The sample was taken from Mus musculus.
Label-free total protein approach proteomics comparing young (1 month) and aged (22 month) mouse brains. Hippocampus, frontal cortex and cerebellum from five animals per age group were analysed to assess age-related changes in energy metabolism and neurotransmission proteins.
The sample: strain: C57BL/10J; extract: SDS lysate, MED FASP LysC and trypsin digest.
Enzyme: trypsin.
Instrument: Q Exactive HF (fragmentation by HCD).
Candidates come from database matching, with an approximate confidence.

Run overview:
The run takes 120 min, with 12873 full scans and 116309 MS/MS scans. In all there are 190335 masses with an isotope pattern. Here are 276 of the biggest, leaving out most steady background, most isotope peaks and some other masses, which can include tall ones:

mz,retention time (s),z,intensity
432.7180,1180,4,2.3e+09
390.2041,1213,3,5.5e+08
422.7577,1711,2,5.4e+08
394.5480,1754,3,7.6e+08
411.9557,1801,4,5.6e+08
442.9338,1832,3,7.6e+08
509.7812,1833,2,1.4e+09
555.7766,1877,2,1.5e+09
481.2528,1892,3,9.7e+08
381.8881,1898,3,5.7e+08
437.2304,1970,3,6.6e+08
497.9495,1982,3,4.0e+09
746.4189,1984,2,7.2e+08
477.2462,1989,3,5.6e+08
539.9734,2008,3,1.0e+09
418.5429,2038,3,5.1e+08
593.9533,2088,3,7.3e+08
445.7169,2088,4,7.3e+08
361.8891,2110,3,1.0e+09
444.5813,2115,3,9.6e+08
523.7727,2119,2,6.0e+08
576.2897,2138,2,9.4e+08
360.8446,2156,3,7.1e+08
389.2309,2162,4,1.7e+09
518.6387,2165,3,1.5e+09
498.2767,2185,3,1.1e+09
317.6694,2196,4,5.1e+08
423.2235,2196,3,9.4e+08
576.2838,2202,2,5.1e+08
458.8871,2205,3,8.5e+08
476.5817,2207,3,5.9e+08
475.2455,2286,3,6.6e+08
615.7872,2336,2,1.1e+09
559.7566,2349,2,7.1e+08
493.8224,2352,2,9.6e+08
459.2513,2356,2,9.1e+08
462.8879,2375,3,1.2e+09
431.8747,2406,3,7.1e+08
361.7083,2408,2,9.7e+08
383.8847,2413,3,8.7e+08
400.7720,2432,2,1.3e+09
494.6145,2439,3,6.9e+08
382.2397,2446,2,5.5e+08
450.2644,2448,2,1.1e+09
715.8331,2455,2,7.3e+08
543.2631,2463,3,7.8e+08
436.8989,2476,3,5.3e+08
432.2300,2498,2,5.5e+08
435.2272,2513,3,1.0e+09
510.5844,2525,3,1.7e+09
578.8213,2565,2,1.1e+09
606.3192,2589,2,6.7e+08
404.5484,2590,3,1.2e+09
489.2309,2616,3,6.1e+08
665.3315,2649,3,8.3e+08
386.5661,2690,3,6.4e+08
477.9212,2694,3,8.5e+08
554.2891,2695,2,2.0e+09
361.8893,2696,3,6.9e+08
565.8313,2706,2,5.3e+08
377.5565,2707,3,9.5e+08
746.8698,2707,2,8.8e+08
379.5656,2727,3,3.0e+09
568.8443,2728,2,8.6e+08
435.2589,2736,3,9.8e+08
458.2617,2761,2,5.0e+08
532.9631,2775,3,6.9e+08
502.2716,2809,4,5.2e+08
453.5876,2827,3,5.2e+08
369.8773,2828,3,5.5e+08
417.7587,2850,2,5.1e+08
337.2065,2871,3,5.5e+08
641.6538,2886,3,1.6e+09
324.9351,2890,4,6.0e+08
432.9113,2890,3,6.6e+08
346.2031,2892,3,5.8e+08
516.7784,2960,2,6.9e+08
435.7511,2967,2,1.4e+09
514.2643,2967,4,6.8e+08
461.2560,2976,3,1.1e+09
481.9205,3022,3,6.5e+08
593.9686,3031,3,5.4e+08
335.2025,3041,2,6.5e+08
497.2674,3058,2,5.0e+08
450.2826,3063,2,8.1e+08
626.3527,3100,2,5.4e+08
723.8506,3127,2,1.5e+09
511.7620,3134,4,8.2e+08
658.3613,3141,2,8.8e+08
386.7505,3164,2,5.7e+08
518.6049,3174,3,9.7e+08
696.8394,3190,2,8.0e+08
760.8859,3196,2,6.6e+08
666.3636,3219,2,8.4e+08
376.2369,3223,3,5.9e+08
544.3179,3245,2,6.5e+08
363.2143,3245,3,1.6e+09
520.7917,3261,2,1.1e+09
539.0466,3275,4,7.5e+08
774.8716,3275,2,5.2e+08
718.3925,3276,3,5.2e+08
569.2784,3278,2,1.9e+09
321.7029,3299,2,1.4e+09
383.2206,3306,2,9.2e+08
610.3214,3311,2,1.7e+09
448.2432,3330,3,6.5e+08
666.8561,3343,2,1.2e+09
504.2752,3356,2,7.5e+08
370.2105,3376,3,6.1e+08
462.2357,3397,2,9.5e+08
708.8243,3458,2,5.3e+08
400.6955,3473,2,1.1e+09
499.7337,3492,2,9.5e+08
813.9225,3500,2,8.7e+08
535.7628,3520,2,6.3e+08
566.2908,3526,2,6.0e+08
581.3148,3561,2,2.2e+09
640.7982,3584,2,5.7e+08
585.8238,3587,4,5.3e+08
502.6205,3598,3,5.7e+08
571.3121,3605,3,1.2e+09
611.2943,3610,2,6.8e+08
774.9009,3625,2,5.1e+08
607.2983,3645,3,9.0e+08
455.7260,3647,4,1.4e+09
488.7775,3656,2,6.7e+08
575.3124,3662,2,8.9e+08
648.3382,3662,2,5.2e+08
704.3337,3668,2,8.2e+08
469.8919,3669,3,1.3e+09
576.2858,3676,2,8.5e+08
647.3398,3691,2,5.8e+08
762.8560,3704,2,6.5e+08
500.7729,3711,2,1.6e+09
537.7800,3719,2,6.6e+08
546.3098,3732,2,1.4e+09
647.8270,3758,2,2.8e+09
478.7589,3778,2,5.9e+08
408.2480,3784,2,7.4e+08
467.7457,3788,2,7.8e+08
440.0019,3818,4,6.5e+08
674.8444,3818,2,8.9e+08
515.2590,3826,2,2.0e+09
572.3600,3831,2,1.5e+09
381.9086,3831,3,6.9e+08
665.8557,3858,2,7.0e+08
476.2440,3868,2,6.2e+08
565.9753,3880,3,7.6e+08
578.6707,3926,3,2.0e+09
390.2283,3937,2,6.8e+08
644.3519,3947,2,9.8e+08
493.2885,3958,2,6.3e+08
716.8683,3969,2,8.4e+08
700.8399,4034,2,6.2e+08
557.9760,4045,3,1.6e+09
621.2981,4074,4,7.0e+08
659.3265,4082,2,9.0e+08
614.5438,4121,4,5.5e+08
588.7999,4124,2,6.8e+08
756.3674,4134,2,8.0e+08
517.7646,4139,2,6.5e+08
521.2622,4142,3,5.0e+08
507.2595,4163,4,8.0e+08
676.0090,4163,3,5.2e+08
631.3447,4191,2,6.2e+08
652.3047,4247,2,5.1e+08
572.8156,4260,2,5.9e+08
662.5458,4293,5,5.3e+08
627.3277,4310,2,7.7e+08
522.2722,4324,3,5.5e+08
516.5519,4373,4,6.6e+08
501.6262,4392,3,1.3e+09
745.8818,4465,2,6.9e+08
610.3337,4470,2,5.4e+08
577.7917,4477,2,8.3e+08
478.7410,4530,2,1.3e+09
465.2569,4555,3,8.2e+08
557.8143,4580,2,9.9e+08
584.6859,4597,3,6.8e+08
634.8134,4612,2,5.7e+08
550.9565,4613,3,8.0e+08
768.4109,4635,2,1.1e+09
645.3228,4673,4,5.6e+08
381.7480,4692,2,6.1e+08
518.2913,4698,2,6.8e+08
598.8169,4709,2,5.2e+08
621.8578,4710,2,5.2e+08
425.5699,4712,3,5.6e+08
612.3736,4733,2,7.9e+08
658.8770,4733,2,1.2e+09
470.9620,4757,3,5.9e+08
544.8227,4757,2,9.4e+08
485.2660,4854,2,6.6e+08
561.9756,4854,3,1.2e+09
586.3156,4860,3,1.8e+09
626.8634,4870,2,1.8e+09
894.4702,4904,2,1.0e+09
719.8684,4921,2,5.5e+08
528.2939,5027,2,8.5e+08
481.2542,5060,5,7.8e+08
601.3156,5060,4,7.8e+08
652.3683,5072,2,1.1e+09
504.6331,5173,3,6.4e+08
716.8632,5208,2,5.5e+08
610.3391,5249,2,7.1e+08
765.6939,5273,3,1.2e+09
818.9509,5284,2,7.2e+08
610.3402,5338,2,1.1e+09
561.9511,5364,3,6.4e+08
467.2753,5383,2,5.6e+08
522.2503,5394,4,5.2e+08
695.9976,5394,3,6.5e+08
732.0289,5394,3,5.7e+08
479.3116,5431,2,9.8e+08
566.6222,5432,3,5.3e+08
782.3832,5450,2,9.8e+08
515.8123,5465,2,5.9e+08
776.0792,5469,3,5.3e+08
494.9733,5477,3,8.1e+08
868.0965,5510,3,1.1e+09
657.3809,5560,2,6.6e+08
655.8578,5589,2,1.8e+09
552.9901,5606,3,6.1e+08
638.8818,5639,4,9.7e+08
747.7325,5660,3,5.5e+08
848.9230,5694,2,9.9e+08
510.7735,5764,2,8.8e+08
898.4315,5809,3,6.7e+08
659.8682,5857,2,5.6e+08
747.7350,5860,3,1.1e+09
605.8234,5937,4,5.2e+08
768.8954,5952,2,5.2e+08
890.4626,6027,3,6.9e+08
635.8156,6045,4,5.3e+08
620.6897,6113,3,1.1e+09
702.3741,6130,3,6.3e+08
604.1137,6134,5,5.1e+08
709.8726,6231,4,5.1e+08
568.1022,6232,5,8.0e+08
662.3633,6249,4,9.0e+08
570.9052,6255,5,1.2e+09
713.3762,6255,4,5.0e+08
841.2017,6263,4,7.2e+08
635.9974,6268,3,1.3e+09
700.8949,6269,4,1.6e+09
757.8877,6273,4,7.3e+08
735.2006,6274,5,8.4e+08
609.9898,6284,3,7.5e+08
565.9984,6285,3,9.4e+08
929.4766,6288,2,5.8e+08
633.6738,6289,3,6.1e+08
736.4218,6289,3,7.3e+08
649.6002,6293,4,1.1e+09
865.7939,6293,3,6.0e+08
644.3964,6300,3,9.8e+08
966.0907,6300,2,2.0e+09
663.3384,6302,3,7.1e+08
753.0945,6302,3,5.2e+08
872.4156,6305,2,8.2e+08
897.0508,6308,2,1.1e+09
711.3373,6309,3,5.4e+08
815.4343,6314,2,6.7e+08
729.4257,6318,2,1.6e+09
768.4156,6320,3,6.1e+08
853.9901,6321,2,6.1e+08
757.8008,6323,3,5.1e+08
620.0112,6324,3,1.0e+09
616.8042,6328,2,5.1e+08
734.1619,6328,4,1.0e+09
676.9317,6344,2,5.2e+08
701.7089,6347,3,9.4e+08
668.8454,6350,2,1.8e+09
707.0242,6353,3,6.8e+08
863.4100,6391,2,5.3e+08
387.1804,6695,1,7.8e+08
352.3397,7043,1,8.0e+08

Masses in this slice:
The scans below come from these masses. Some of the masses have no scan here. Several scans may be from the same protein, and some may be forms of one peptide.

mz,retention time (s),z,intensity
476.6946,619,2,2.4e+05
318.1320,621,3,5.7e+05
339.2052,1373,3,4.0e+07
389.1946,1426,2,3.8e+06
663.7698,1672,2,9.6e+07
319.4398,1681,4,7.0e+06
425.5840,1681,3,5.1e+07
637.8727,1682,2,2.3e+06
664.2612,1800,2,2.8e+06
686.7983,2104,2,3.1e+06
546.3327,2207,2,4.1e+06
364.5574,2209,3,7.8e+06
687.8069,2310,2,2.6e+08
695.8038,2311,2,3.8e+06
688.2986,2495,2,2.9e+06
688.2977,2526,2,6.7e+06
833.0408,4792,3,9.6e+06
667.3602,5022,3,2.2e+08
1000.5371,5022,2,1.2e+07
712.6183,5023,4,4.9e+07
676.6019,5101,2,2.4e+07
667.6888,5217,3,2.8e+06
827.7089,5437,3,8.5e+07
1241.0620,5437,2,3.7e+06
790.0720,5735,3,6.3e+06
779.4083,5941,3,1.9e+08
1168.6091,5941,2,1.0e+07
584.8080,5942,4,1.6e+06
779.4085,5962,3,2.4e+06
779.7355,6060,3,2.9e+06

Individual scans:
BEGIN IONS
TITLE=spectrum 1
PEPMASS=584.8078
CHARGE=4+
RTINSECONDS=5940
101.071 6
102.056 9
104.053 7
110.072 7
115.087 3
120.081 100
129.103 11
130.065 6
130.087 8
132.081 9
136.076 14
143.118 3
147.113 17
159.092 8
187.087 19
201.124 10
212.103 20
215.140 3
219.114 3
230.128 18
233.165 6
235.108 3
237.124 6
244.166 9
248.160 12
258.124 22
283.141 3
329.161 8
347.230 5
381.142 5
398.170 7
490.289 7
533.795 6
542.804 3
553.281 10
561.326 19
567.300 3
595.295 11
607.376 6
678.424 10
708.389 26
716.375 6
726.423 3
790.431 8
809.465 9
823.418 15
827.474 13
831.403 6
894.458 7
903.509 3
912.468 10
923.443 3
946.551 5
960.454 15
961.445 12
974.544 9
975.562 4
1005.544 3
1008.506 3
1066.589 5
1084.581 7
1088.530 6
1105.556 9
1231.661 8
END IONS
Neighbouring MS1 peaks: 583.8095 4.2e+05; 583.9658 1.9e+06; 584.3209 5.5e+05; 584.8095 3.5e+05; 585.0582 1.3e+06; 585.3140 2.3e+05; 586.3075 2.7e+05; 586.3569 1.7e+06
Plausible peptides:
  AWAVARLSQTFPNADFAEITK [99%]
Marked peaks:
101.071  Imm-Q
102.056  Imm-E
120.081  Imm-F
129.103  y1-H2O
130.087  y1-NH3
147.113  y1
159.092  Imm-W
201.124  internal LS
212.103  internal PN
215.140  internal IT
219.114  internal FA
230.128  a2
248.160  y2
258.124  b2
283.141  internal PNA
329.161  b3
398.170  internal PNAD
490.289  y4
533.795  b10-H2O++
542.804  b10++
553.281  y10++
561.326  y5
708.389  y6
823.418  y7
894.458  y8
1008.506  y9
1066.589  b10-H2O
1084.581  b10
1088.530  y10-NH3
1105.556  y10
1231.661  b11

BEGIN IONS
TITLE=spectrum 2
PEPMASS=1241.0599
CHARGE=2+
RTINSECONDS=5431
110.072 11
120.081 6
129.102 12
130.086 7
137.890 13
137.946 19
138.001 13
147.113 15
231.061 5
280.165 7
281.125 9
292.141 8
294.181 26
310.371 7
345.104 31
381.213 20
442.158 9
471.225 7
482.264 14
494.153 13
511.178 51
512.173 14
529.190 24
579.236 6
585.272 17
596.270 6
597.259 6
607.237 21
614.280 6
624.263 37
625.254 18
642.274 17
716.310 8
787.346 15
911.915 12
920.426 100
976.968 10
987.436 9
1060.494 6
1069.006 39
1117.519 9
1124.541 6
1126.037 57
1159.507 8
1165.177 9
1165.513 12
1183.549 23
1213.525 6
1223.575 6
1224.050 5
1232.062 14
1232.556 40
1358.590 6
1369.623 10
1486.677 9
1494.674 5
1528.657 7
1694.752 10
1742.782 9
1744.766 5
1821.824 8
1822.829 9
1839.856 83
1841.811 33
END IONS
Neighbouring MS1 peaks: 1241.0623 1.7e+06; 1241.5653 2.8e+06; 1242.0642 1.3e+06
Plausible peptides:
  DDNPSLPPFERPEAEAMCTSFK [99%]
Marked peaks:
120.081  Imm-F
129.102  y1-H2O
130.086  y1-NH3
147.113  y1
231.061  b2
294.181  y2
345.104  b3
381.213  y3
442.158  b4
471.225  internal PPFE
482.264  y4
511.178  b5-H2O
529.190  b5
585.272  y5
614.280  a6
624.263  b6-H2O
625.254  b6-NH3
642.274  b6
716.310  y6
787.346  y7
911.915  y16-NH3++
920.426  y16++
976.968  y17++
987.436  y9
1060.494  y19-NH3++
1069.006  y19++
1117.519  y20-NH3++
1126.037  y20++
1183.549  y21++
1213.525  y11
1232.062  precursor-H2O++
1232.556  precursor-NH3++
1369.623  y12
1494.674  b13
1694.752  b15
1742.782  y15
1821.824  y16-H2O
1822.829  y16-NH3
1839.856  y16

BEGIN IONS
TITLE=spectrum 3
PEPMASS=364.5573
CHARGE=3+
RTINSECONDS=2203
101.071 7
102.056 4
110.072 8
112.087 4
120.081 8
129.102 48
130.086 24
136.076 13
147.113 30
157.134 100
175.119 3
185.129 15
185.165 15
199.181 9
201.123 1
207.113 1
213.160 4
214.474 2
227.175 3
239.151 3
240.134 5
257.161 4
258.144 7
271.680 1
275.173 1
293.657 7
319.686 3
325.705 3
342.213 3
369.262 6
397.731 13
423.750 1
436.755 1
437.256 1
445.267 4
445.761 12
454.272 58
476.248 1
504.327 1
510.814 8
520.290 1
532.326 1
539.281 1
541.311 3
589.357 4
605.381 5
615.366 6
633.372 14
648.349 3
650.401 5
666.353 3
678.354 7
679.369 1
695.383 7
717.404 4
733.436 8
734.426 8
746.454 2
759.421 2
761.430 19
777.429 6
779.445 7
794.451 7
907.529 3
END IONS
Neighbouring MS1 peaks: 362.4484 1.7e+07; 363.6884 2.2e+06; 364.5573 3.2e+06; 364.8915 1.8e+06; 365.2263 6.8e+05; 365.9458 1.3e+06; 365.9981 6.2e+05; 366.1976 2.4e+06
Plausible peptides:
  AILVRYTQK [99%]
Marked peaks:
101.071  Imm-Q
112.087  Imm-R-NH3
129.102  y1-H2O
130.086  y1-NH3
136.076  Imm-Y
147.113  y1
157.134  a2
185.129  b2
185.165  internal LV-CO
199.181  internal IL-CO
213.160  internal LV
227.175  internal IL
257.161  y2-H2O
258.144  y2-NH3
275.173  y2
369.262  internal LVR
397.731  y6++
445.267  y7-H2O++
445.761  y7-NH3++
454.272  y7++
510.814  y8++
520.290  internal VRYT
532.326  internal LVRY
539.281  y4
678.354  y5-NH3
695.383  y5
777.429  y6-NH3
794.451  y6
907.529  y7

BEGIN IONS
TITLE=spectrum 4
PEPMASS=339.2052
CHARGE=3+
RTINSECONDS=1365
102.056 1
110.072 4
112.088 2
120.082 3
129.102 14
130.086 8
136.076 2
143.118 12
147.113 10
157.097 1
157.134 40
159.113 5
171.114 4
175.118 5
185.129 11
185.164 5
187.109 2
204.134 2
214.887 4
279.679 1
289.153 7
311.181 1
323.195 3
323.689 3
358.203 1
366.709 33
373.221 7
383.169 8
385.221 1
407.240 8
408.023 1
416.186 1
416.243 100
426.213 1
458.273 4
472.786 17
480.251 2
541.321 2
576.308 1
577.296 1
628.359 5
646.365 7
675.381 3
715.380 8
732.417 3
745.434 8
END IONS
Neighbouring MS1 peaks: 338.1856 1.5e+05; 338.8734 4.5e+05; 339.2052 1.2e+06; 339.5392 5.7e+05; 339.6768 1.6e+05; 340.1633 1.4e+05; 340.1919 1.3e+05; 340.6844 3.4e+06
Plausible peptides:
  ALVSSVRQR [99%]
Marked peaks:
112.088  Imm-R-NH3
157.134  a2
159.113  internal VS-CO
175.118  y1
185.129  b2
187.109  internal VS
279.679  y4++
323.195  y5++
366.709  y6++
407.240  y7-H2O++
416.243  y7++
472.786  y8++
541.321  y4-NH3
628.359  y5-NH3
715.380  y6-NH3
732.417  y6

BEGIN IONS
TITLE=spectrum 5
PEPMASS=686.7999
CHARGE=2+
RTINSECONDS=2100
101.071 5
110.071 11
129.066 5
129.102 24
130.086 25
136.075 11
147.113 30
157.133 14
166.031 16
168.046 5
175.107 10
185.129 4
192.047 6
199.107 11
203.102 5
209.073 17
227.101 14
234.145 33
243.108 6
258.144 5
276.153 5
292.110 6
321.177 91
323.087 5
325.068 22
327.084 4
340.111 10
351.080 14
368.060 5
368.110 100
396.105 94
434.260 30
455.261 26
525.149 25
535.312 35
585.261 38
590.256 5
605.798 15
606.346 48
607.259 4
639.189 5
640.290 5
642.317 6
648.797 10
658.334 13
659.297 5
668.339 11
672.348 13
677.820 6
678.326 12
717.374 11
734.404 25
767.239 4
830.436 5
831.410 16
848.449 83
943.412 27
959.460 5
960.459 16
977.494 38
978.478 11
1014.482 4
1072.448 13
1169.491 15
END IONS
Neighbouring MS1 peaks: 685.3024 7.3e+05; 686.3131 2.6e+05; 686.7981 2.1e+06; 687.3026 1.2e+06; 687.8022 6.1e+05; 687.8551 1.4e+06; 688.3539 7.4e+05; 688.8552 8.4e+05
Plausible peptides: unknown

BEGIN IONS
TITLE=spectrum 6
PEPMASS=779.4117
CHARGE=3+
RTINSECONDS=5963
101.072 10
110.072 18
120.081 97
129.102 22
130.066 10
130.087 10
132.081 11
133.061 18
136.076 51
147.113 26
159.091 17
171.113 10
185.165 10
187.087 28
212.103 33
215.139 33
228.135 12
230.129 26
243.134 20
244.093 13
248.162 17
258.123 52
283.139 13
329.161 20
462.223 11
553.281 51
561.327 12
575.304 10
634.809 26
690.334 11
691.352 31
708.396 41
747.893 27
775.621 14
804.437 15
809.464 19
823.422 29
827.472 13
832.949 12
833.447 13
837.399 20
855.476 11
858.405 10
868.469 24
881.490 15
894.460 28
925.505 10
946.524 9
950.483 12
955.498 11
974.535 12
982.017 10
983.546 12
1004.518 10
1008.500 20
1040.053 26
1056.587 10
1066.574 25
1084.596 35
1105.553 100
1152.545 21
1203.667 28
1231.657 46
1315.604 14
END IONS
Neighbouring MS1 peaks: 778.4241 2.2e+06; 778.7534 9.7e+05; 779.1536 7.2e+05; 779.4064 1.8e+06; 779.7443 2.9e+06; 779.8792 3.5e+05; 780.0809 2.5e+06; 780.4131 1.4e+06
Same neutral mass as scan 1, at another charge and at about the same time. Recurring here: scan 1's y2, y5, y6, y7, y8, y9, y10 and y10++.
Plausible peptides:
  AWAVARLSQTFPNADFAEITK [90%]
Marked peaks:
101.072  Imm-Q
120.081  Imm-F
129.102  y1-H2O
130.087  y1-NH3
147.113  y1
159.091  Imm-W
171.113  internal AV
212.103  internal PN
215.139  internal IT
230.129  a2
243.134  internal EI
248.162  y2
258.123  b2
283.139  internal PNA
329.161  b3
553.281  y10++
561.327  y5
708.396  y6
823.422  y7
855.476  b8
894.460  y8
983.546  b9
1004.518  y18++
1008.500  y9
1040.053  y19++
1066.574  b10-H2O
1084.596  b10
1105.553  y10
1203.667  a11
1231.657  b11

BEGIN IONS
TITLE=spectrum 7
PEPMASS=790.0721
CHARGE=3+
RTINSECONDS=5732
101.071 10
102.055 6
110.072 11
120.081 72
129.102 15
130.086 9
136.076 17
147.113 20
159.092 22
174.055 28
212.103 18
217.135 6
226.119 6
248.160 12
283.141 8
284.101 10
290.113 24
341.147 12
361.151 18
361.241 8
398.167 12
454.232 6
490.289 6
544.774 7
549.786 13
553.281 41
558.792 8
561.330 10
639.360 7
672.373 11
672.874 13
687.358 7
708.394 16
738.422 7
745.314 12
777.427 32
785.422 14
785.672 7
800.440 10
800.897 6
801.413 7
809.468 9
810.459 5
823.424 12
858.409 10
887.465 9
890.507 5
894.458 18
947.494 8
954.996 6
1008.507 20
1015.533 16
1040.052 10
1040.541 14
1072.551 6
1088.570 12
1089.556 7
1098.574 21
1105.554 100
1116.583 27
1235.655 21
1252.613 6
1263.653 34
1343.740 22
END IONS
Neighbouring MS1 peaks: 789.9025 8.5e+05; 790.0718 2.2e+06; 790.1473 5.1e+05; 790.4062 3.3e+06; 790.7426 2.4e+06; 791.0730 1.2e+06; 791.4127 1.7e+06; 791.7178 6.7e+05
Against scan 6, this peptide measures about 31.98 Da heavier. Shared peaks include that scan's y5, y6, y7, y8, y9, y10, y10++ and y19++. Moved by the same mass: that scan's b3 to 361.151, b8 to 887.465, b9 to 1015.533, b10 to 1116.583, b11 to 1263.653.
Plausible peptides:
  AW(+31.99)AVARLSQTFPNADFAEITK [90%]
Marked peaks:
101.071  Imm-Q
102.055  Imm-E
120.081  Imm-F
129.102  y1-H2O
130.086  y1-NH3
147.113  y1
159.092  Imm-W
212.103  internal PN
248.160  y2
283.141  internal PNA
290.113  b2
361.151  b3
361.241  y3
398.167  internal PNAD
490.289  y4
544.774  y10-NH3++
549.786  b10-H2O++
553.281  y10++
558.792  b10++
561.330  y5
687.358  b6
708.394  y6
800.440  b7
823.424  y7
887.465  b8
894.458  y8
954.996  y17++
1008.507  y9
1015.533  b9
1040.052  y19++
1098.574  b10-H2O
1105.554  y10
1116.583  b10
1235.655  a11
1252.613  y11
1263.653  b11

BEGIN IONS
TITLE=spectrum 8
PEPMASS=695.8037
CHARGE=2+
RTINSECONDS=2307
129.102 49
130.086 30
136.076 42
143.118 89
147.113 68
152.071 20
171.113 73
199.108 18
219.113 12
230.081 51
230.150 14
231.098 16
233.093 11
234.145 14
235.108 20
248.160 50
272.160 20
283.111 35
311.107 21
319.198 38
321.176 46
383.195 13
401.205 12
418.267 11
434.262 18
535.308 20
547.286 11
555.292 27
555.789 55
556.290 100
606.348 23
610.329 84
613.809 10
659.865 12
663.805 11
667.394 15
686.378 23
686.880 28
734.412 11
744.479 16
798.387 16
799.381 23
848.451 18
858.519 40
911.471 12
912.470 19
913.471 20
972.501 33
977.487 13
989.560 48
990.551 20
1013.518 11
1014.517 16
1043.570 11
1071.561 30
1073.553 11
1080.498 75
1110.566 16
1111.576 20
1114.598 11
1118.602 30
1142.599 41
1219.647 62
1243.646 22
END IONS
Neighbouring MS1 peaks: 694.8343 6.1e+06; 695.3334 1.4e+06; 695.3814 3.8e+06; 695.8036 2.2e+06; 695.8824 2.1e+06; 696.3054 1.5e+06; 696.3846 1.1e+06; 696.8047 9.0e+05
Plausible peptides:
  YM(+15.99)CENQATISSK [99%]
Marked peaks:
129.102  y1-H2O
130.086  y1-NH3
136.076  Imm-Y
147.113  y1
234.145  y2
283.111  a2
311.107  b2
321.176  y3
434.262  y4
535.308  y5
606.348  y6
663.805  precursor-CH4SO++
734.412  y7
848.451  y8
977.487  y9
1080.498  y10

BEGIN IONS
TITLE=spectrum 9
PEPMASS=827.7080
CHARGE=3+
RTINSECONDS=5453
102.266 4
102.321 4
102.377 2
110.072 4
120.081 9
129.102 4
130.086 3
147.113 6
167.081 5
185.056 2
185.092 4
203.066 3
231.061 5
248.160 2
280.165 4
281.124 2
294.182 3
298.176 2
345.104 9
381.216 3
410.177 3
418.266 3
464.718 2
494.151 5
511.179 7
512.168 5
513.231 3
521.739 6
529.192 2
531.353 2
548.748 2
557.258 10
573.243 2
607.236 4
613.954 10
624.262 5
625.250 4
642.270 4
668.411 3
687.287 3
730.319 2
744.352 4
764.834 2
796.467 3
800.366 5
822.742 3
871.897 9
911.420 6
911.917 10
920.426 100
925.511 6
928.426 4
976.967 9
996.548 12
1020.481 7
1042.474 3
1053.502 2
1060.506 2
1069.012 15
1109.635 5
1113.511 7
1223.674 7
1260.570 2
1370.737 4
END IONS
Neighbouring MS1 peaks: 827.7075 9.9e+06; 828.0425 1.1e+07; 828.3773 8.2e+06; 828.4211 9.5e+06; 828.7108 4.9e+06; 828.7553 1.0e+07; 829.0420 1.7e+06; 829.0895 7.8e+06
Same neutral mass as scan 2, at another charge and at about the same time. Recurring here: scan 2's b5, b6, y1, y2, y3, y16++, y17++ and y19++.
Plausible peptides:
  DDNPSLPPFERPEAEAMCTSFK [90%]
Marked peaks:
120.081  Imm-F
129.102  y1-H2O
130.086  y1-NH3
147.113  y1
167.081  internal PS-H2O
185.092  internal PS
203.066  a2
231.061  b2
280.165  internal PSL-H2O
294.182  y2
298.176  internal PSL
345.104  b3
381.216  y3
511.179  b5-H2O
512.168  b5-NH3
529.192  b5
624.262  b6-H2O
625.250  b6-NH3
642.270  b6
871.897  y15++
911.420  y16-H2O++
911.917  y16-NH3++
920.426  y16++
976.967  y17++
1020.481  y18++
1060.506  y19-NH3++
1069.012  y19++
Looks chimeric with: SNAHYNLQNAFNLAEQHLGLTK/3 at m/z 828.42, with y2 248.160, b4 410.177, y4 418.266, y5 531.353, b5 573.243, y6 668.411, b6 687.287, y7 796.467, b7 800.366, y8 925.511, b8 928.426, y9 996.548, b9 1042.474, y10 1109.635, b10 1113.511, y11 1223.674, b11 1260.570, y12 1370.737

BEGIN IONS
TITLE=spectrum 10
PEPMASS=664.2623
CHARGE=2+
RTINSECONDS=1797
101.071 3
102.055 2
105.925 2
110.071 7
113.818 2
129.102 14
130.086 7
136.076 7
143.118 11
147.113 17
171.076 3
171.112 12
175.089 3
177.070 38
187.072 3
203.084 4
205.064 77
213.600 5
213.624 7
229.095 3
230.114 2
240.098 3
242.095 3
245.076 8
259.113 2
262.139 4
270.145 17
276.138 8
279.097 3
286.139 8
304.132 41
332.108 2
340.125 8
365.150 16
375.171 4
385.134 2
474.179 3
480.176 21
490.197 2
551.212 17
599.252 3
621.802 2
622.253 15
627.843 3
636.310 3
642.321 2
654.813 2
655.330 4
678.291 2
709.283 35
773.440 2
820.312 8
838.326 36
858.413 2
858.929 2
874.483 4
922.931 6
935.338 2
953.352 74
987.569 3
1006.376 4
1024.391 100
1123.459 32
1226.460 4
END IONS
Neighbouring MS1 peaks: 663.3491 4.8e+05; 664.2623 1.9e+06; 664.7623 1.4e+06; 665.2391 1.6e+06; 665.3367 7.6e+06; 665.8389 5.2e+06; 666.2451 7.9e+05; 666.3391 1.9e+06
Plausible peptides:
  TCVADESAAN(+0.98)CDK [99%]
Marked peaks:
102.055  Imm-E
129.102  y1-H2O
130.086  y1-NH3
143.118  internal VA-CO
147.113  y1
171.112  internal VA
175.089  internal CV-CO
177.070  a2
187.072  internal AD
203.084  internal CV
205.064  b2
230.114  internal SAA
245.076  internal DE
262.139  y2
276.138  a3
286.139  internal VAD
304.132  b3
332.108  internal DES
365.150  y3
375.171  b4
480.176  y4
490.197  b5
551.212  y5
622.253  y6
709.283  y7
820.312  y8-H2O
838.326  y8
935.338  y9-H2O
953.352  y9
1006.376  y10-H2O
1024.391  y10
1123.459  y11
1226.460  y12

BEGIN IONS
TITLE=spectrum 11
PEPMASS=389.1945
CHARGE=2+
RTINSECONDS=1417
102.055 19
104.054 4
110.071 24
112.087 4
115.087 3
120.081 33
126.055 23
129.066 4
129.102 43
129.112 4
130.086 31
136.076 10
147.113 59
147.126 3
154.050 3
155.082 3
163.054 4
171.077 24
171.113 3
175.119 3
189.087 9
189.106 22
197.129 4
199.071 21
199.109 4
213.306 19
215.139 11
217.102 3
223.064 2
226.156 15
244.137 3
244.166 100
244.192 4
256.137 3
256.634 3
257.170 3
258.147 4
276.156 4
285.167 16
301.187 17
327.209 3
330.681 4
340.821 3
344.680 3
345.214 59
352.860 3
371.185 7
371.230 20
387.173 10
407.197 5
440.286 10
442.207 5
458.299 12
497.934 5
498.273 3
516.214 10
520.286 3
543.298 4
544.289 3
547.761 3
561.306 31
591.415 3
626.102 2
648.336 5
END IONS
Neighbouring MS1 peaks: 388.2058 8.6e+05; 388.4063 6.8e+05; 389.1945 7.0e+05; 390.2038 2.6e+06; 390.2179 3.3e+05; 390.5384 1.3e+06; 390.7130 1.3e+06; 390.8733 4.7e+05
Plausible peptides:
  ESCLTPK [99%]
Marked peaks:
102.055  a1
129.102  y1-H2O
130.086  y1-NH3
147.113  y1
171.113  internal TP-CO
189.087  a2
189.106  internal CL-CO
197.129  internal LT-H2O
199.071  b2-H2O
199.109  internal TP
215.139  internal LT
217.102  internal CL
226.156  y2-H2O
244.166  y2
345.214  y3
440.286  y4-H2O
458.299  y4
516.214  b5-H2O
543.298  y5-H2O
561.306  y5
648.336  y6

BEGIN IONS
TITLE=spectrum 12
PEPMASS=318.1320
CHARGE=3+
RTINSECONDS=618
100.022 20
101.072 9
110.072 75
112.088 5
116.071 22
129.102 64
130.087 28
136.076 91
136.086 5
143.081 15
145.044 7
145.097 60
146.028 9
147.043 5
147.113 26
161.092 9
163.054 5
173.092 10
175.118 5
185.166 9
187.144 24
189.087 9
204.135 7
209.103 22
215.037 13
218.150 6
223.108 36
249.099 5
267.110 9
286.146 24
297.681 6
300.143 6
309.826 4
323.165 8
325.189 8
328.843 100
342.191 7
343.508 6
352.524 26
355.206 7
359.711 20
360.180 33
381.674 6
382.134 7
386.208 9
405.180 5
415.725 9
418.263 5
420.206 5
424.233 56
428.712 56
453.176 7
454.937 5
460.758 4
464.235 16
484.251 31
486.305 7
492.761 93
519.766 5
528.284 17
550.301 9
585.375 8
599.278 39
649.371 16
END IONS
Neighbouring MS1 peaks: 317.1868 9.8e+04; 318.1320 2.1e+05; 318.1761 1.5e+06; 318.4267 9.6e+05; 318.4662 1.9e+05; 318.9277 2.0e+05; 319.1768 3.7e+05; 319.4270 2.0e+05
Plausible peptides:
  CSYDEHAK [99%]
Marked peaks:
110.072  Imm-H
129.102  y1-H2O
130.087  y1-NH3
136.076  Imm-Y
147.113  y1
163.054  a2
218.150  y2
300.143  y5++
355.206  y3
381.674  y6++
382.134  internal DEH
453.176  internal DEHA
484.251  y4
599.278  y5

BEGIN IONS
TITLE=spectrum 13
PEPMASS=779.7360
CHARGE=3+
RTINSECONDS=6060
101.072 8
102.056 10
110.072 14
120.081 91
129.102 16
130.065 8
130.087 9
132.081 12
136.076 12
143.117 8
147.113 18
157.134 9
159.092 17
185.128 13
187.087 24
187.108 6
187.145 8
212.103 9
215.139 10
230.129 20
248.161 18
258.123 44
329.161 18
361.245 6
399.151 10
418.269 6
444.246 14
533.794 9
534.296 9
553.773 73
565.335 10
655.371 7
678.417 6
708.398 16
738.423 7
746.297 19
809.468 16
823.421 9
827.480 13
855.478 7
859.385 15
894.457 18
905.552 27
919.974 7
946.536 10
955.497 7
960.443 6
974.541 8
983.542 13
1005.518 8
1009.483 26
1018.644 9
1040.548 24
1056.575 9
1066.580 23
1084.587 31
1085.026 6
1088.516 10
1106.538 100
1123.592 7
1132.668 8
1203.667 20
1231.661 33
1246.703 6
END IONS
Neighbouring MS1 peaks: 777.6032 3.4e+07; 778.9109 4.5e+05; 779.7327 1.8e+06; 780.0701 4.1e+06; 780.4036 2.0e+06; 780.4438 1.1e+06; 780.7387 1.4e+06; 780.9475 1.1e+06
Relative to scan 6, this peptide measures about 0.97 Da heavier. Shared peaks include scan 6's b9, b10, b11, y1, y2, y6, y7 and y8. Moved by the same mass, divided by the ion's charge: scan 6's y9 to 1009.483, y10 to 1106.538, y10++ to 553.773, y19++ to 1040.548.
Plausible peptides:
  AWAVARLSQTFPN(+0.98)ADFAEITK [99%]
Marked peaks:
101.072  Imm-Q
102.056  Imm-E
120.081  Imm-F
129.102  y1-H2O
130.087  y1-NH3
147.113  y1
159.092  Imm-W
187.145  internal IT-CO
215.139  internal IT
230.129  a2
248.161  y2
258.123  b2
329.161  b3
361.245  y3
399.151  internal PN(+0.98)AD
533.794  b10-H2O++
534.296  b10-H2O++ 13C
553.773  y10++
655.371  b6
708.398  y6
823.421  y7
855.478  b8
894.457  y8
919.974  y16++
955.497  y17++
983.542  b9
1009.483  y9
1040.548  y19++
1066.580  b10-H2O
1084.587  b10
1106.538  y10
1203.667  a11
1231.661  b11

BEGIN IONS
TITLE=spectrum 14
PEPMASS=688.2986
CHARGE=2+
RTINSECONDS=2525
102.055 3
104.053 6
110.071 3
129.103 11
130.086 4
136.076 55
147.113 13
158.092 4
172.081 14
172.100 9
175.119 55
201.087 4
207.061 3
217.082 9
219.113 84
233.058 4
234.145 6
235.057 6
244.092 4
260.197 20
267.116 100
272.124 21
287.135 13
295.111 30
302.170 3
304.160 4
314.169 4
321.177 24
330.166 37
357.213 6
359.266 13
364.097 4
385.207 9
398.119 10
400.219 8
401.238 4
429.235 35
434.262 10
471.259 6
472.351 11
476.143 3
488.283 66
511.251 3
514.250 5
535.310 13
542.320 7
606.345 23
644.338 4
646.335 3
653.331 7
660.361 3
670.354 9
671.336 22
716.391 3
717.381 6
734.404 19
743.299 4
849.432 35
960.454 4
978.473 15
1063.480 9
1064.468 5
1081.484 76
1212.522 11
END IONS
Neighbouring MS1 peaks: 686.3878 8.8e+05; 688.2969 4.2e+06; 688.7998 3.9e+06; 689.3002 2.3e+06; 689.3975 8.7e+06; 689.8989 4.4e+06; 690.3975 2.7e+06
Against scan 8, this peptide measures about 15.01 Da lighter. The peaks in common include that scan's y1, y2, y3, y4, y5, y6 and y7.
Plausible peptides:
  YMCEN(+0.98)QATISSK [99%]
Marked peaks:
102.055  Imm-E
104.053  Imm-M
129.103  y1-H2O
130.086  y1-NH3
136.076  Imm-Y
147.113  y1
207.061  internal MC-CO
233.058  internal CE
234.145  y2
235.057  internal MC
244.092  internal N(+0.98)Q
267.116  a2
295.111  b2
302.170  internal TIS
321.177  y3
364.097  internal MCE
398.119  b3
434.262  y4
476.143  internal CEN(+0.98)Q
535.310  y5
606.345  y6
716.391  y7-H2O
717.381  y7-NH3
734.404  y7
849.432  y8
978.473  y9
1063.480  y10-H2O
1081.484  y10
1212.522  y11

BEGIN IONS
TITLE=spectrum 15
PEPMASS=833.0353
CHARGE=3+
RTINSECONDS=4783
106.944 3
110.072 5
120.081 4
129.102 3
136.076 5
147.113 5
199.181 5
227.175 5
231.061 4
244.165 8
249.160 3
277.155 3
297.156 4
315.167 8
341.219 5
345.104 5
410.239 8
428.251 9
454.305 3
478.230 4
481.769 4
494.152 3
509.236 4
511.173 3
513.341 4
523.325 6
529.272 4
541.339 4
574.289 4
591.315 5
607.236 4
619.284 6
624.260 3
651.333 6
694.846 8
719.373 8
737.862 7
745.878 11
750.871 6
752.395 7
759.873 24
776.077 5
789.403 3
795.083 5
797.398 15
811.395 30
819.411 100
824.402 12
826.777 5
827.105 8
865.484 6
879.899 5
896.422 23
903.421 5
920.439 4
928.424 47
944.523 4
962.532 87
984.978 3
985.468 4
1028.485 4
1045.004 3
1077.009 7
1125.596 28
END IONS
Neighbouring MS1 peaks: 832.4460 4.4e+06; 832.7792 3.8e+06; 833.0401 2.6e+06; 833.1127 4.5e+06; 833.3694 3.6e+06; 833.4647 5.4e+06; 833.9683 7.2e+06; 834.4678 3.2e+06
Against scan 2, this peptide measures about 15.98 Da heavier. Shared peaks include that scan's b2, b3 and y1. Shifted by that mass, divided by the ion's charge: scan 2's y16++ to 928.424, y19++ to 1077.009.
Plausible peptides:
  DDNPSLPPFERPEAEAM(+15.99)CTSFK [90%]
Marked peaks:
120.081  Imm-F
129.102  y1-H2O
147.113  y1
231.061  b2
277.155  y2-NH3
345.104  b3
511.173  b5-H2O
624.260  b6-H2O
879.899  y15++
896.422  y16-CH4SO++
928.424  y16++
1028.485  y18++
1045.004  y19-CH4SO++
1077.009  y19++
Looks chimeric with: LINSLYPPGQEPIPK/2 at m/z 833.47, with b2 227.175, y2 244.165, b3 341.219, b4 428.251, y4 454.305, b5 541.339, y8 865.484, y9 962.532, y10 1125.596

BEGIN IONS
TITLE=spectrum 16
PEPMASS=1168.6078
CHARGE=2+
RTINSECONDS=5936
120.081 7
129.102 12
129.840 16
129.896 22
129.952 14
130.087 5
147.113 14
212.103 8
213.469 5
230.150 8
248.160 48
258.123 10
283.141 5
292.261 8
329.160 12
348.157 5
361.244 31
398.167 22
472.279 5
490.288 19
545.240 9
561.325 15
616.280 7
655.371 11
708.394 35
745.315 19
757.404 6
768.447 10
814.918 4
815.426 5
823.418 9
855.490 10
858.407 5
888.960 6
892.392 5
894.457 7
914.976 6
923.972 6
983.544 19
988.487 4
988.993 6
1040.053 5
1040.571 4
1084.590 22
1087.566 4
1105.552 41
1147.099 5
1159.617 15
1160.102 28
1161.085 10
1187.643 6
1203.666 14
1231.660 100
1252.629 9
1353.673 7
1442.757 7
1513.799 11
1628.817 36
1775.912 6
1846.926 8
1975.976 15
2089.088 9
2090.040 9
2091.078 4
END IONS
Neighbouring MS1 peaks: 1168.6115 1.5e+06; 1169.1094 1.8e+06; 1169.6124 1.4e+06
Same neutral mass as scan 1, in a different charge state and at about the same time. Shared peaks include that scan's y1, y2, y4, y5, y6, y7, y8 and y10.
Plausible peptides:
  AWAVARLSQTFPNADFAEITK [99%]
Marked peaks:
120.081  Imm-F
129.102  y1-H2O
130.087  y1-NH3
147.113  y1
212.103  internal PN
230.150  y2-H2O
248.160  y2
258.123  b2
283.141  internal PNA
329.160  b3
348.157  internal FAE
361.244  y3
398.167  internal PNAD
472.279  y4-H2O
490.288  y4
545.240  internal PNADF
561.325  y5
655.371  b6
708.394  y6
757.404  b14++
768.447  b7
814.918  b15++
815.426  b15++ 13C
823.418  y7
855.490  b8
894.457  y8
914.976  b17-H2O++
923.972  b17++
983.544  b9
988.487  b18++
988.993  b18++ 13C
1040.053  y19++
1084.590  b10
1105.552  y10
1159.617  precursor-H2O++
1160.102  precursor-NH3++
1203.666  a11
1231.660  b11
1252.629  y11
1353.673  y12
1442.757  b13
1513.799  b14
1628.817  b15
1775.912  b16
1846.926  b17
1975.976  b18

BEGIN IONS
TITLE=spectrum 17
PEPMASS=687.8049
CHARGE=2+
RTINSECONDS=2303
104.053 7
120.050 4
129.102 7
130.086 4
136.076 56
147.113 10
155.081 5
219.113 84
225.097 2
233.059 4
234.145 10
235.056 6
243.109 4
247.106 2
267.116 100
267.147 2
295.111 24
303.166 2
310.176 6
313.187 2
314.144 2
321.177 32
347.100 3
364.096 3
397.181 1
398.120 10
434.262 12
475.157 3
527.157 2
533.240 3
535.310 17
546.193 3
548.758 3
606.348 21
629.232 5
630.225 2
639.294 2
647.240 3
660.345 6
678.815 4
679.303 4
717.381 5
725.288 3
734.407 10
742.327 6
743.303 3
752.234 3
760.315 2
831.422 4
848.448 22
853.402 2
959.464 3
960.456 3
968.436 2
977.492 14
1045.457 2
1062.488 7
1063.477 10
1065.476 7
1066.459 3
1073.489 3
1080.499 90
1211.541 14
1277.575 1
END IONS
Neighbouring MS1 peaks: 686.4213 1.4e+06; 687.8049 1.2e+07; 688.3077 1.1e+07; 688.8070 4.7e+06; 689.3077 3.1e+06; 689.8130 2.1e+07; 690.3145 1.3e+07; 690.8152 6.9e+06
Against scan 14, the neutral mass is about 0.99 Da lighter. The peaks in common include scan 14's b3, y1, y2, y3, y4, y5, y6 and y7. Shifted by that mass: scan 14's y8 to 848.448, y9 to 977.492, y10 to 1080.499, y11 to 1211.541.
Plausible peptides:
  YMCENQATISSK [99%]
Marked peaks:
104.053  Imm-M
129.102  y1-H2O
130.086  y1-NH3
136.076  Imm-Y
147.113  y1
233.059  internal CE
234.145  y2
235.056  internal MC
243.109  internal NQ
267.116  a2
295.111  b2
303.166  y3-H2O
314.144  internal NQA
321.177  y3
347.100  internal CEN
398.120  b3
434.262  y4
475.157  internal CENQ
535.310  y5
606.348  y6
717.381  y7-NH3
734.407  y7
752.234  b6-NH3
831.422  y8-NH3
848.448  y8
960.456  y9-NH3
977.492  y9
1062.488  y10-H2O
1063.477  y10-NH3
1080.499  y10
1211.541  y11

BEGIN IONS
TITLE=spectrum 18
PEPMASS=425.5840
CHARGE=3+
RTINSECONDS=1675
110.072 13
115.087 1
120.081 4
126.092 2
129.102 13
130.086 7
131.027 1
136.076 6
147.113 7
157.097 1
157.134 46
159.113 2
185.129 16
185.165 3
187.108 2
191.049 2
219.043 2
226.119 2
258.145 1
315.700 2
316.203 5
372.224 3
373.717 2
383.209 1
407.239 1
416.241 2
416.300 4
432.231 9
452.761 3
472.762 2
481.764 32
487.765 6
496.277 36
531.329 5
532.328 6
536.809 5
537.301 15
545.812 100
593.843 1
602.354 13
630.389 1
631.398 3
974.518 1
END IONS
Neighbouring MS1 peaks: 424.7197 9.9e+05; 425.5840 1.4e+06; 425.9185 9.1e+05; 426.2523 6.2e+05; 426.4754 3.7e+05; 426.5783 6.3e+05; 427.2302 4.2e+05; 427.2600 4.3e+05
Compared with scan 4, the neutral mass is about 259.14 Da heavier. Recurring here: that scan's b2. Shifted by that mass, divided by the ion's charge: that scan's y5++ to 452.761 (y7++ here), y6++ to 496.277 (y8++ here), y7++ to 545.812 (y9++ here), y8++ to 602.354 (y10++ here).
Plausible peptides:
  ALVSSVRQRMK [99%]
Marked peaks:
129.102  y1-H2O
130.086  y1-NH3
147.113  y1
157.134  a2
159.113  internal VS-CO
185.129  b2
187.108  internal VS
416.241  y3-H2O
452.761  y7++
487.765  y8-NH3++
496.277  y8++
536.809  y9-H2O++
537.301  y9-NH3++
545.812  y9++
593.843  y10-NH3++
602.354  y10++
974.518  y8-NH3

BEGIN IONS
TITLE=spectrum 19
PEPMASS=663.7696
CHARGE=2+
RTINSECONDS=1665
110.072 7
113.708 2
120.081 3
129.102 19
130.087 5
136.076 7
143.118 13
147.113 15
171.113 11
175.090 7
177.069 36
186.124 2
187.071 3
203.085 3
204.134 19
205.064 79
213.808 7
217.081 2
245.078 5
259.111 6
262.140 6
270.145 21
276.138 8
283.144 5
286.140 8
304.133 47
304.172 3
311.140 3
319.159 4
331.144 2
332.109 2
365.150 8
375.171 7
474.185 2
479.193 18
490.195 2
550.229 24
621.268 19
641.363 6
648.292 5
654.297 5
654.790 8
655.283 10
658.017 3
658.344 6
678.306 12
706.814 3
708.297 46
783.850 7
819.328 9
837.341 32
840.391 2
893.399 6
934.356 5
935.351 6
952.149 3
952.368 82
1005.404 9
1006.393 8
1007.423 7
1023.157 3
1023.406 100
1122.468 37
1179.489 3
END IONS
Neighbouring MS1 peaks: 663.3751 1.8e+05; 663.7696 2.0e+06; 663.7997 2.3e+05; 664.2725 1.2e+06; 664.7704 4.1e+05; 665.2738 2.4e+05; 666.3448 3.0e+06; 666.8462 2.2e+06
Compared with scan 10, this peptide measures about 0.99 Da lighter. Shared peaks include scan 10's b2, b3, b4, b5, y1, y2 and y3. Shifted by that mass: that scan's y4 to 479.193, y5 to 550.229, y6 to 621.268, y7 to 708.297, y8 to 837.341.
Plausible peptides:
  TCVADESAANCDK [99%]
Marked peaks:
129.102  y1-H2O
130.087  y1-NH3
143.118  internal VA-CO
147.113  y1
171.113  internal VA
175.090  internal CV-CO
177.069  a2
187.071  internal AD
203.085  internal CV
205.064  b2
217.081  internal ES
245.078  internal DE
262.140  y2
276.138  a3
286.140  internal VAD
304.133  b3
311.140  y6++
332.109  internal DES
365.150  y3
375.171  b4
479.193  y4
490.195  b5
550.229  y5
621.268  y6
708.297  y7
819.328  y8-H2O
837.341  y8
934.356  y9-H2O
935.351  y9-H2O 13C
952.368  y9
1005.404  y10-H2O
1023.406  y10
1122.468  y11

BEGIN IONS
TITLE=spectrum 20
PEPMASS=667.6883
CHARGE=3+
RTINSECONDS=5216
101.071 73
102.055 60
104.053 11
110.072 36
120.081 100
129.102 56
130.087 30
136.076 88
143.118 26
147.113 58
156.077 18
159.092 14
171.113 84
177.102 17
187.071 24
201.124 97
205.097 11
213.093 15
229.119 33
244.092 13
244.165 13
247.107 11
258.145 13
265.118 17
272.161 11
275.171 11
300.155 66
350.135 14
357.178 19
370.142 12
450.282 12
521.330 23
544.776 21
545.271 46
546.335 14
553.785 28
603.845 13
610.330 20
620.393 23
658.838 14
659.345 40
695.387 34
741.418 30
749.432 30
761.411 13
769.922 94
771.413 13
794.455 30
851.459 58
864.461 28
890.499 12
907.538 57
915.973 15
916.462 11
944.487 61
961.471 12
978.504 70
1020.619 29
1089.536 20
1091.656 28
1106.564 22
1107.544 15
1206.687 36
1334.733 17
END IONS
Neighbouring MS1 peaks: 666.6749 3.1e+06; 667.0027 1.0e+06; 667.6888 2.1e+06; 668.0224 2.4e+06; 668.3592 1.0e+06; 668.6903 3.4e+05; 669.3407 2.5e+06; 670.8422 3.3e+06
Against scan 3, this peptide measures about 909.39 Da heavier. Shared peaks include scan 3's y1, y2, y5, y6 and y7.
Plausible peptides:
  LGEYGFQN(+0.98)AILVRYTQK [99%]
Marked peaks:
101.071  Imm-Q
102.055  Imm-E
120.081  Imm-F
129.102  y1-H2O
130.087  y1-NH3
136.076  Imm-Y
143.118  a2
147.113  y1
171.113  b2
177.102  internal GF-CO
187.071  internal GE
205.097  internal GF
244.092  internal QN(+0.98)
247.107  internal YT-H2O
258.145  y2-NH3
265.118  internal YT
272.161  a3
275.171  y2
300.155  b3
350.135  internal GEY
546.335  y9++
603.845  y10++
695.387  y5
741.418  y12++
761.411  y13-NH3++
769.922  y13++
794.455  y6
851.459  y14++
890.499  y7-NH3
907.538  y7
915.973  y15++
944.487  y16++
1020.619  y8
1091.656  y9
1206.687  y10
1334.733  y11

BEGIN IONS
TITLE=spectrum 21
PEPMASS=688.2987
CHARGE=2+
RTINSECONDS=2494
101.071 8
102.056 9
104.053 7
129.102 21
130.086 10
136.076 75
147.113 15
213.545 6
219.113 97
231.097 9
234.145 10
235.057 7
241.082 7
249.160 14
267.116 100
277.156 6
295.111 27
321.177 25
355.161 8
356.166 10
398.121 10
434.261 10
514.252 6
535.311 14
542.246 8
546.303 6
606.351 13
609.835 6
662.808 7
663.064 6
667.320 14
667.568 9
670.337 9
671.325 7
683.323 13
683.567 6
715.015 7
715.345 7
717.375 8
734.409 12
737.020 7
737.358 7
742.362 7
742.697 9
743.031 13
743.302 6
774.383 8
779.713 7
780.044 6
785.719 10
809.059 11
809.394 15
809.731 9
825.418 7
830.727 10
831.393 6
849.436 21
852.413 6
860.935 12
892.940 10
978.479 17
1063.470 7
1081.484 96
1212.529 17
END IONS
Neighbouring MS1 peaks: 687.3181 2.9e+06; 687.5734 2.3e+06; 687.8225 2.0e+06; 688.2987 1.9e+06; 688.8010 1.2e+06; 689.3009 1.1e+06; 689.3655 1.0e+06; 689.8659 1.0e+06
The same precursor as scan 14. Recurring here: that scan's y4, y5, y6, y7, y8, y9, y10 and y11.
Plausible peptides:
  YMCEN(+0.98)QATISSK [99%]
Marked peaks:
101.071  Imm-Q
102.056  Imm-E
104.053  Imm-M
129.102  y1-H2O
130.086  y1-NH3
136.076  Imm-Y
147.113  y1
234.145  y2
235.057  internal MC
267.116  a2
295.111  b2
321.177  y3
398.121  b3
434.261  y4
535.311  y5
606.351  y6
717.375  y7-NH3
734.409  y7
849.436  y8
978.479  y9
1063.470  y10-H2O
1081.484  y10
1212.529  y11

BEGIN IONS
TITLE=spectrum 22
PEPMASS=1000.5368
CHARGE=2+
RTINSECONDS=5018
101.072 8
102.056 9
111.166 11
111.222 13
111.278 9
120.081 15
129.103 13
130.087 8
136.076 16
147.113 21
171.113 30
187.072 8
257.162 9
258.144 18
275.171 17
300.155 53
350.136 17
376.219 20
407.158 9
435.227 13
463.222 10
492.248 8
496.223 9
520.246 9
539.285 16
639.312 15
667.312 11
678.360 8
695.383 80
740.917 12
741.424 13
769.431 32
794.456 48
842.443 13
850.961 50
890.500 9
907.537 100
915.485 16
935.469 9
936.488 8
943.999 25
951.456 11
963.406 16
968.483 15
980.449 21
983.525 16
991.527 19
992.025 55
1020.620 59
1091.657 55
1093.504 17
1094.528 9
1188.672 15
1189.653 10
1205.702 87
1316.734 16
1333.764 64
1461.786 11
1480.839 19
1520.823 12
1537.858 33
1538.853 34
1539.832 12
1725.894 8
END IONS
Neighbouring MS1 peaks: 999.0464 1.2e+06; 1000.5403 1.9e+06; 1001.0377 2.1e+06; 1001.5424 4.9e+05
Compared with scan 20, this peptide measures about 0.98 Da lighter. Recurring here: scan 20's b3, y1, y2, y5, y6, y7, y8 and y9. Shifted by that mass, divided by the ion's charge: that scan's y10 to 1205.702, y11 to 1333.764, y12++ to 740.917, y13++ to 769.431, y14++ to 850.961.
Plausible peptides:
  LGEYGFQNAILVRYTQK [99%]
Marked peaks:
101.072  Imm-Q
102.056  Imm-E
120.081  Imm-F
129.103  y1-H2O
130.087  y1-NH3
136.076  Imm-Y
147.113  y1
171.113  b2
187.072  internal GE
257.162  y2-H2O
258.144  y2-NH3
275.171  y2
300.155  b3
350.136  internal GEY
376.219  y3
407.158  internal GEYG
435.227  a4
463.222  b4
492.248  a5
496.223  internal YGFQ
520.246  b5
539.285  y4
639.312  a6
667.312  b6
678.360  y5-NH3
695.383  y5
740.917  y12++
741.424  y12++ 13C
769.431  y13++
794.456  y6
842.443  y14-NH3++
850.961  y14++
890.500  y7-NH3
907.537  y7
915.485  y15++
935.469  y16-NH3++
943.999  y16++
980.449  b9
991.527  precursor-H2O++
992.025  precursor-NH3++
1020.620  y8
1091.657  y9
1188.672  y10-NH3
1205.702  y10
1316.734  y11-NH3
1333.764  y11
1461.786  b13
1480.839  y12
1520.823  y13-NH3
1537.858  y13
1538.853  y13 13C
1725.894  b15

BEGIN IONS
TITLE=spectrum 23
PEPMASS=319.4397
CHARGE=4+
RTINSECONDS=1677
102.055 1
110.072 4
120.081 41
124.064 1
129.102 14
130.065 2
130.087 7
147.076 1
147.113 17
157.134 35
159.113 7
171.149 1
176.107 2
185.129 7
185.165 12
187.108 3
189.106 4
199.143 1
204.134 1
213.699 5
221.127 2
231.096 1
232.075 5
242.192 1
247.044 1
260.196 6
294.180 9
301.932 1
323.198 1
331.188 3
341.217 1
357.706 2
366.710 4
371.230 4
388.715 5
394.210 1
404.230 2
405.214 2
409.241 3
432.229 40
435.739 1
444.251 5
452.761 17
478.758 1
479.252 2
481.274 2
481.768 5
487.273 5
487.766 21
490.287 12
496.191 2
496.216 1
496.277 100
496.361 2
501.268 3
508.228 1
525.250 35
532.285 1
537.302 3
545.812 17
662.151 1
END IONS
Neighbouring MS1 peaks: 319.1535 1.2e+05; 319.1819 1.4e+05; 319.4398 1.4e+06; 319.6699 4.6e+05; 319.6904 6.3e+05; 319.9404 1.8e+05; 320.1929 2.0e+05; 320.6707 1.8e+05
The same neutral mass as scan 18, at another charge and at about the same time. Recurring here: scan 18's b2, y1, y7++, y8++ and y9++.
Plausible peptides:
  ALVSSVRQRMK [98%]
Marked peaks:
129.102  y1-H2O
130.087  y1-NH3
147.113  y1
157.134  a2
159.113  internal VS-CO
185.129  b2
187.108  internal VS
331.188  y8+++
371.230  b4
409.241  y6++
444.251  y7-NH3++
452.761  y7++
487.273  y8-H2O++
487.766  y8-NH3++
496.277  y8++
537.302  y9-NH3++
545.812  y9++

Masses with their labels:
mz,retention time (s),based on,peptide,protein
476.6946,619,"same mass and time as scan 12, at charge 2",CSYDEHAK,Alb
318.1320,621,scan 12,CSYDEHAK,Alb
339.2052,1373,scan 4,ALVSSVRQR,Alb
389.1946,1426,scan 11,ESCLTPK,Alb
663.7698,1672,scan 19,TCVADESAANCDK,Alb
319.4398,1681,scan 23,ALVSSVRQRMK,Alb
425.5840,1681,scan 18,ALVSSVRQRMK,Alb
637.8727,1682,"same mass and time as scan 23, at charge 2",ALVSSVRQRMK,Alb
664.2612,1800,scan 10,TCVADESAAN(+0.98)CDK,Alb
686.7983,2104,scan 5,unlabelled,-
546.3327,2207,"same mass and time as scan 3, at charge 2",AILVRYTQK,Alb
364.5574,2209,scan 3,AILVRYTQK,Alb
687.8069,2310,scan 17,YMCENQATISSK,Alb
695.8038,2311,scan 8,YM(+15.99)CENQATISSK,Alb
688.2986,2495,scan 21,YMCEN(+0.98)QATISSK,Alb
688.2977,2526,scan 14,YMCEN(+0.98)QATISSK,Alb
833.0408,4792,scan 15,DDNPSLPPFERPEAEAM(+15.99)CTSFK,Alb
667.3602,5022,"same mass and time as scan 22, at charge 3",LGEYGFQNAILVRYTQK,Alb
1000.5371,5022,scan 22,LGEYGFQNAILVRYTQK,Alb
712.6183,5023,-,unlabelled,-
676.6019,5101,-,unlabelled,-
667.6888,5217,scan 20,LGEYGFQN(+0.98)AILVRYTQK,Alb
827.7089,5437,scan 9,DDNPSLPPFERPEAEAMCTSFK,Alb
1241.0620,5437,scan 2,DDNPSLPPFERPEAEAMCTSFK,Alb
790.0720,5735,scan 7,AW(+31.99)AVARLSQTFPNADFAEITK,Alb
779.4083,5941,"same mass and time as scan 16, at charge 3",AWAVARLSQTFPNADFAEITK,Alb
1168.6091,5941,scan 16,AWAVARLSQTFPNADFAEITK,Alb
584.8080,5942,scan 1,AWAVARLSQTFPNADFAEITK,Alb
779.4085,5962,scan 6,AWAVARLSQTFPNADFAEITK,Alb
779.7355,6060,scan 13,AWAVARLSQTFPN(+0.98)ADFAEITK,Alb

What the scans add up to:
- Scans 1, 2, 3, 4, 6, 7, 8, 9, 10, 11, 12, 13, 14, 15, 16, 17, 18, 19, 20, 21, 22 and 23: 10 peptides of Albumin (Alb, P07724). These scans cover residues 58-65, 76-88, 131-152, 199-205, 213-223, 237-257, 287-298 and 422-438 of its 608 residues.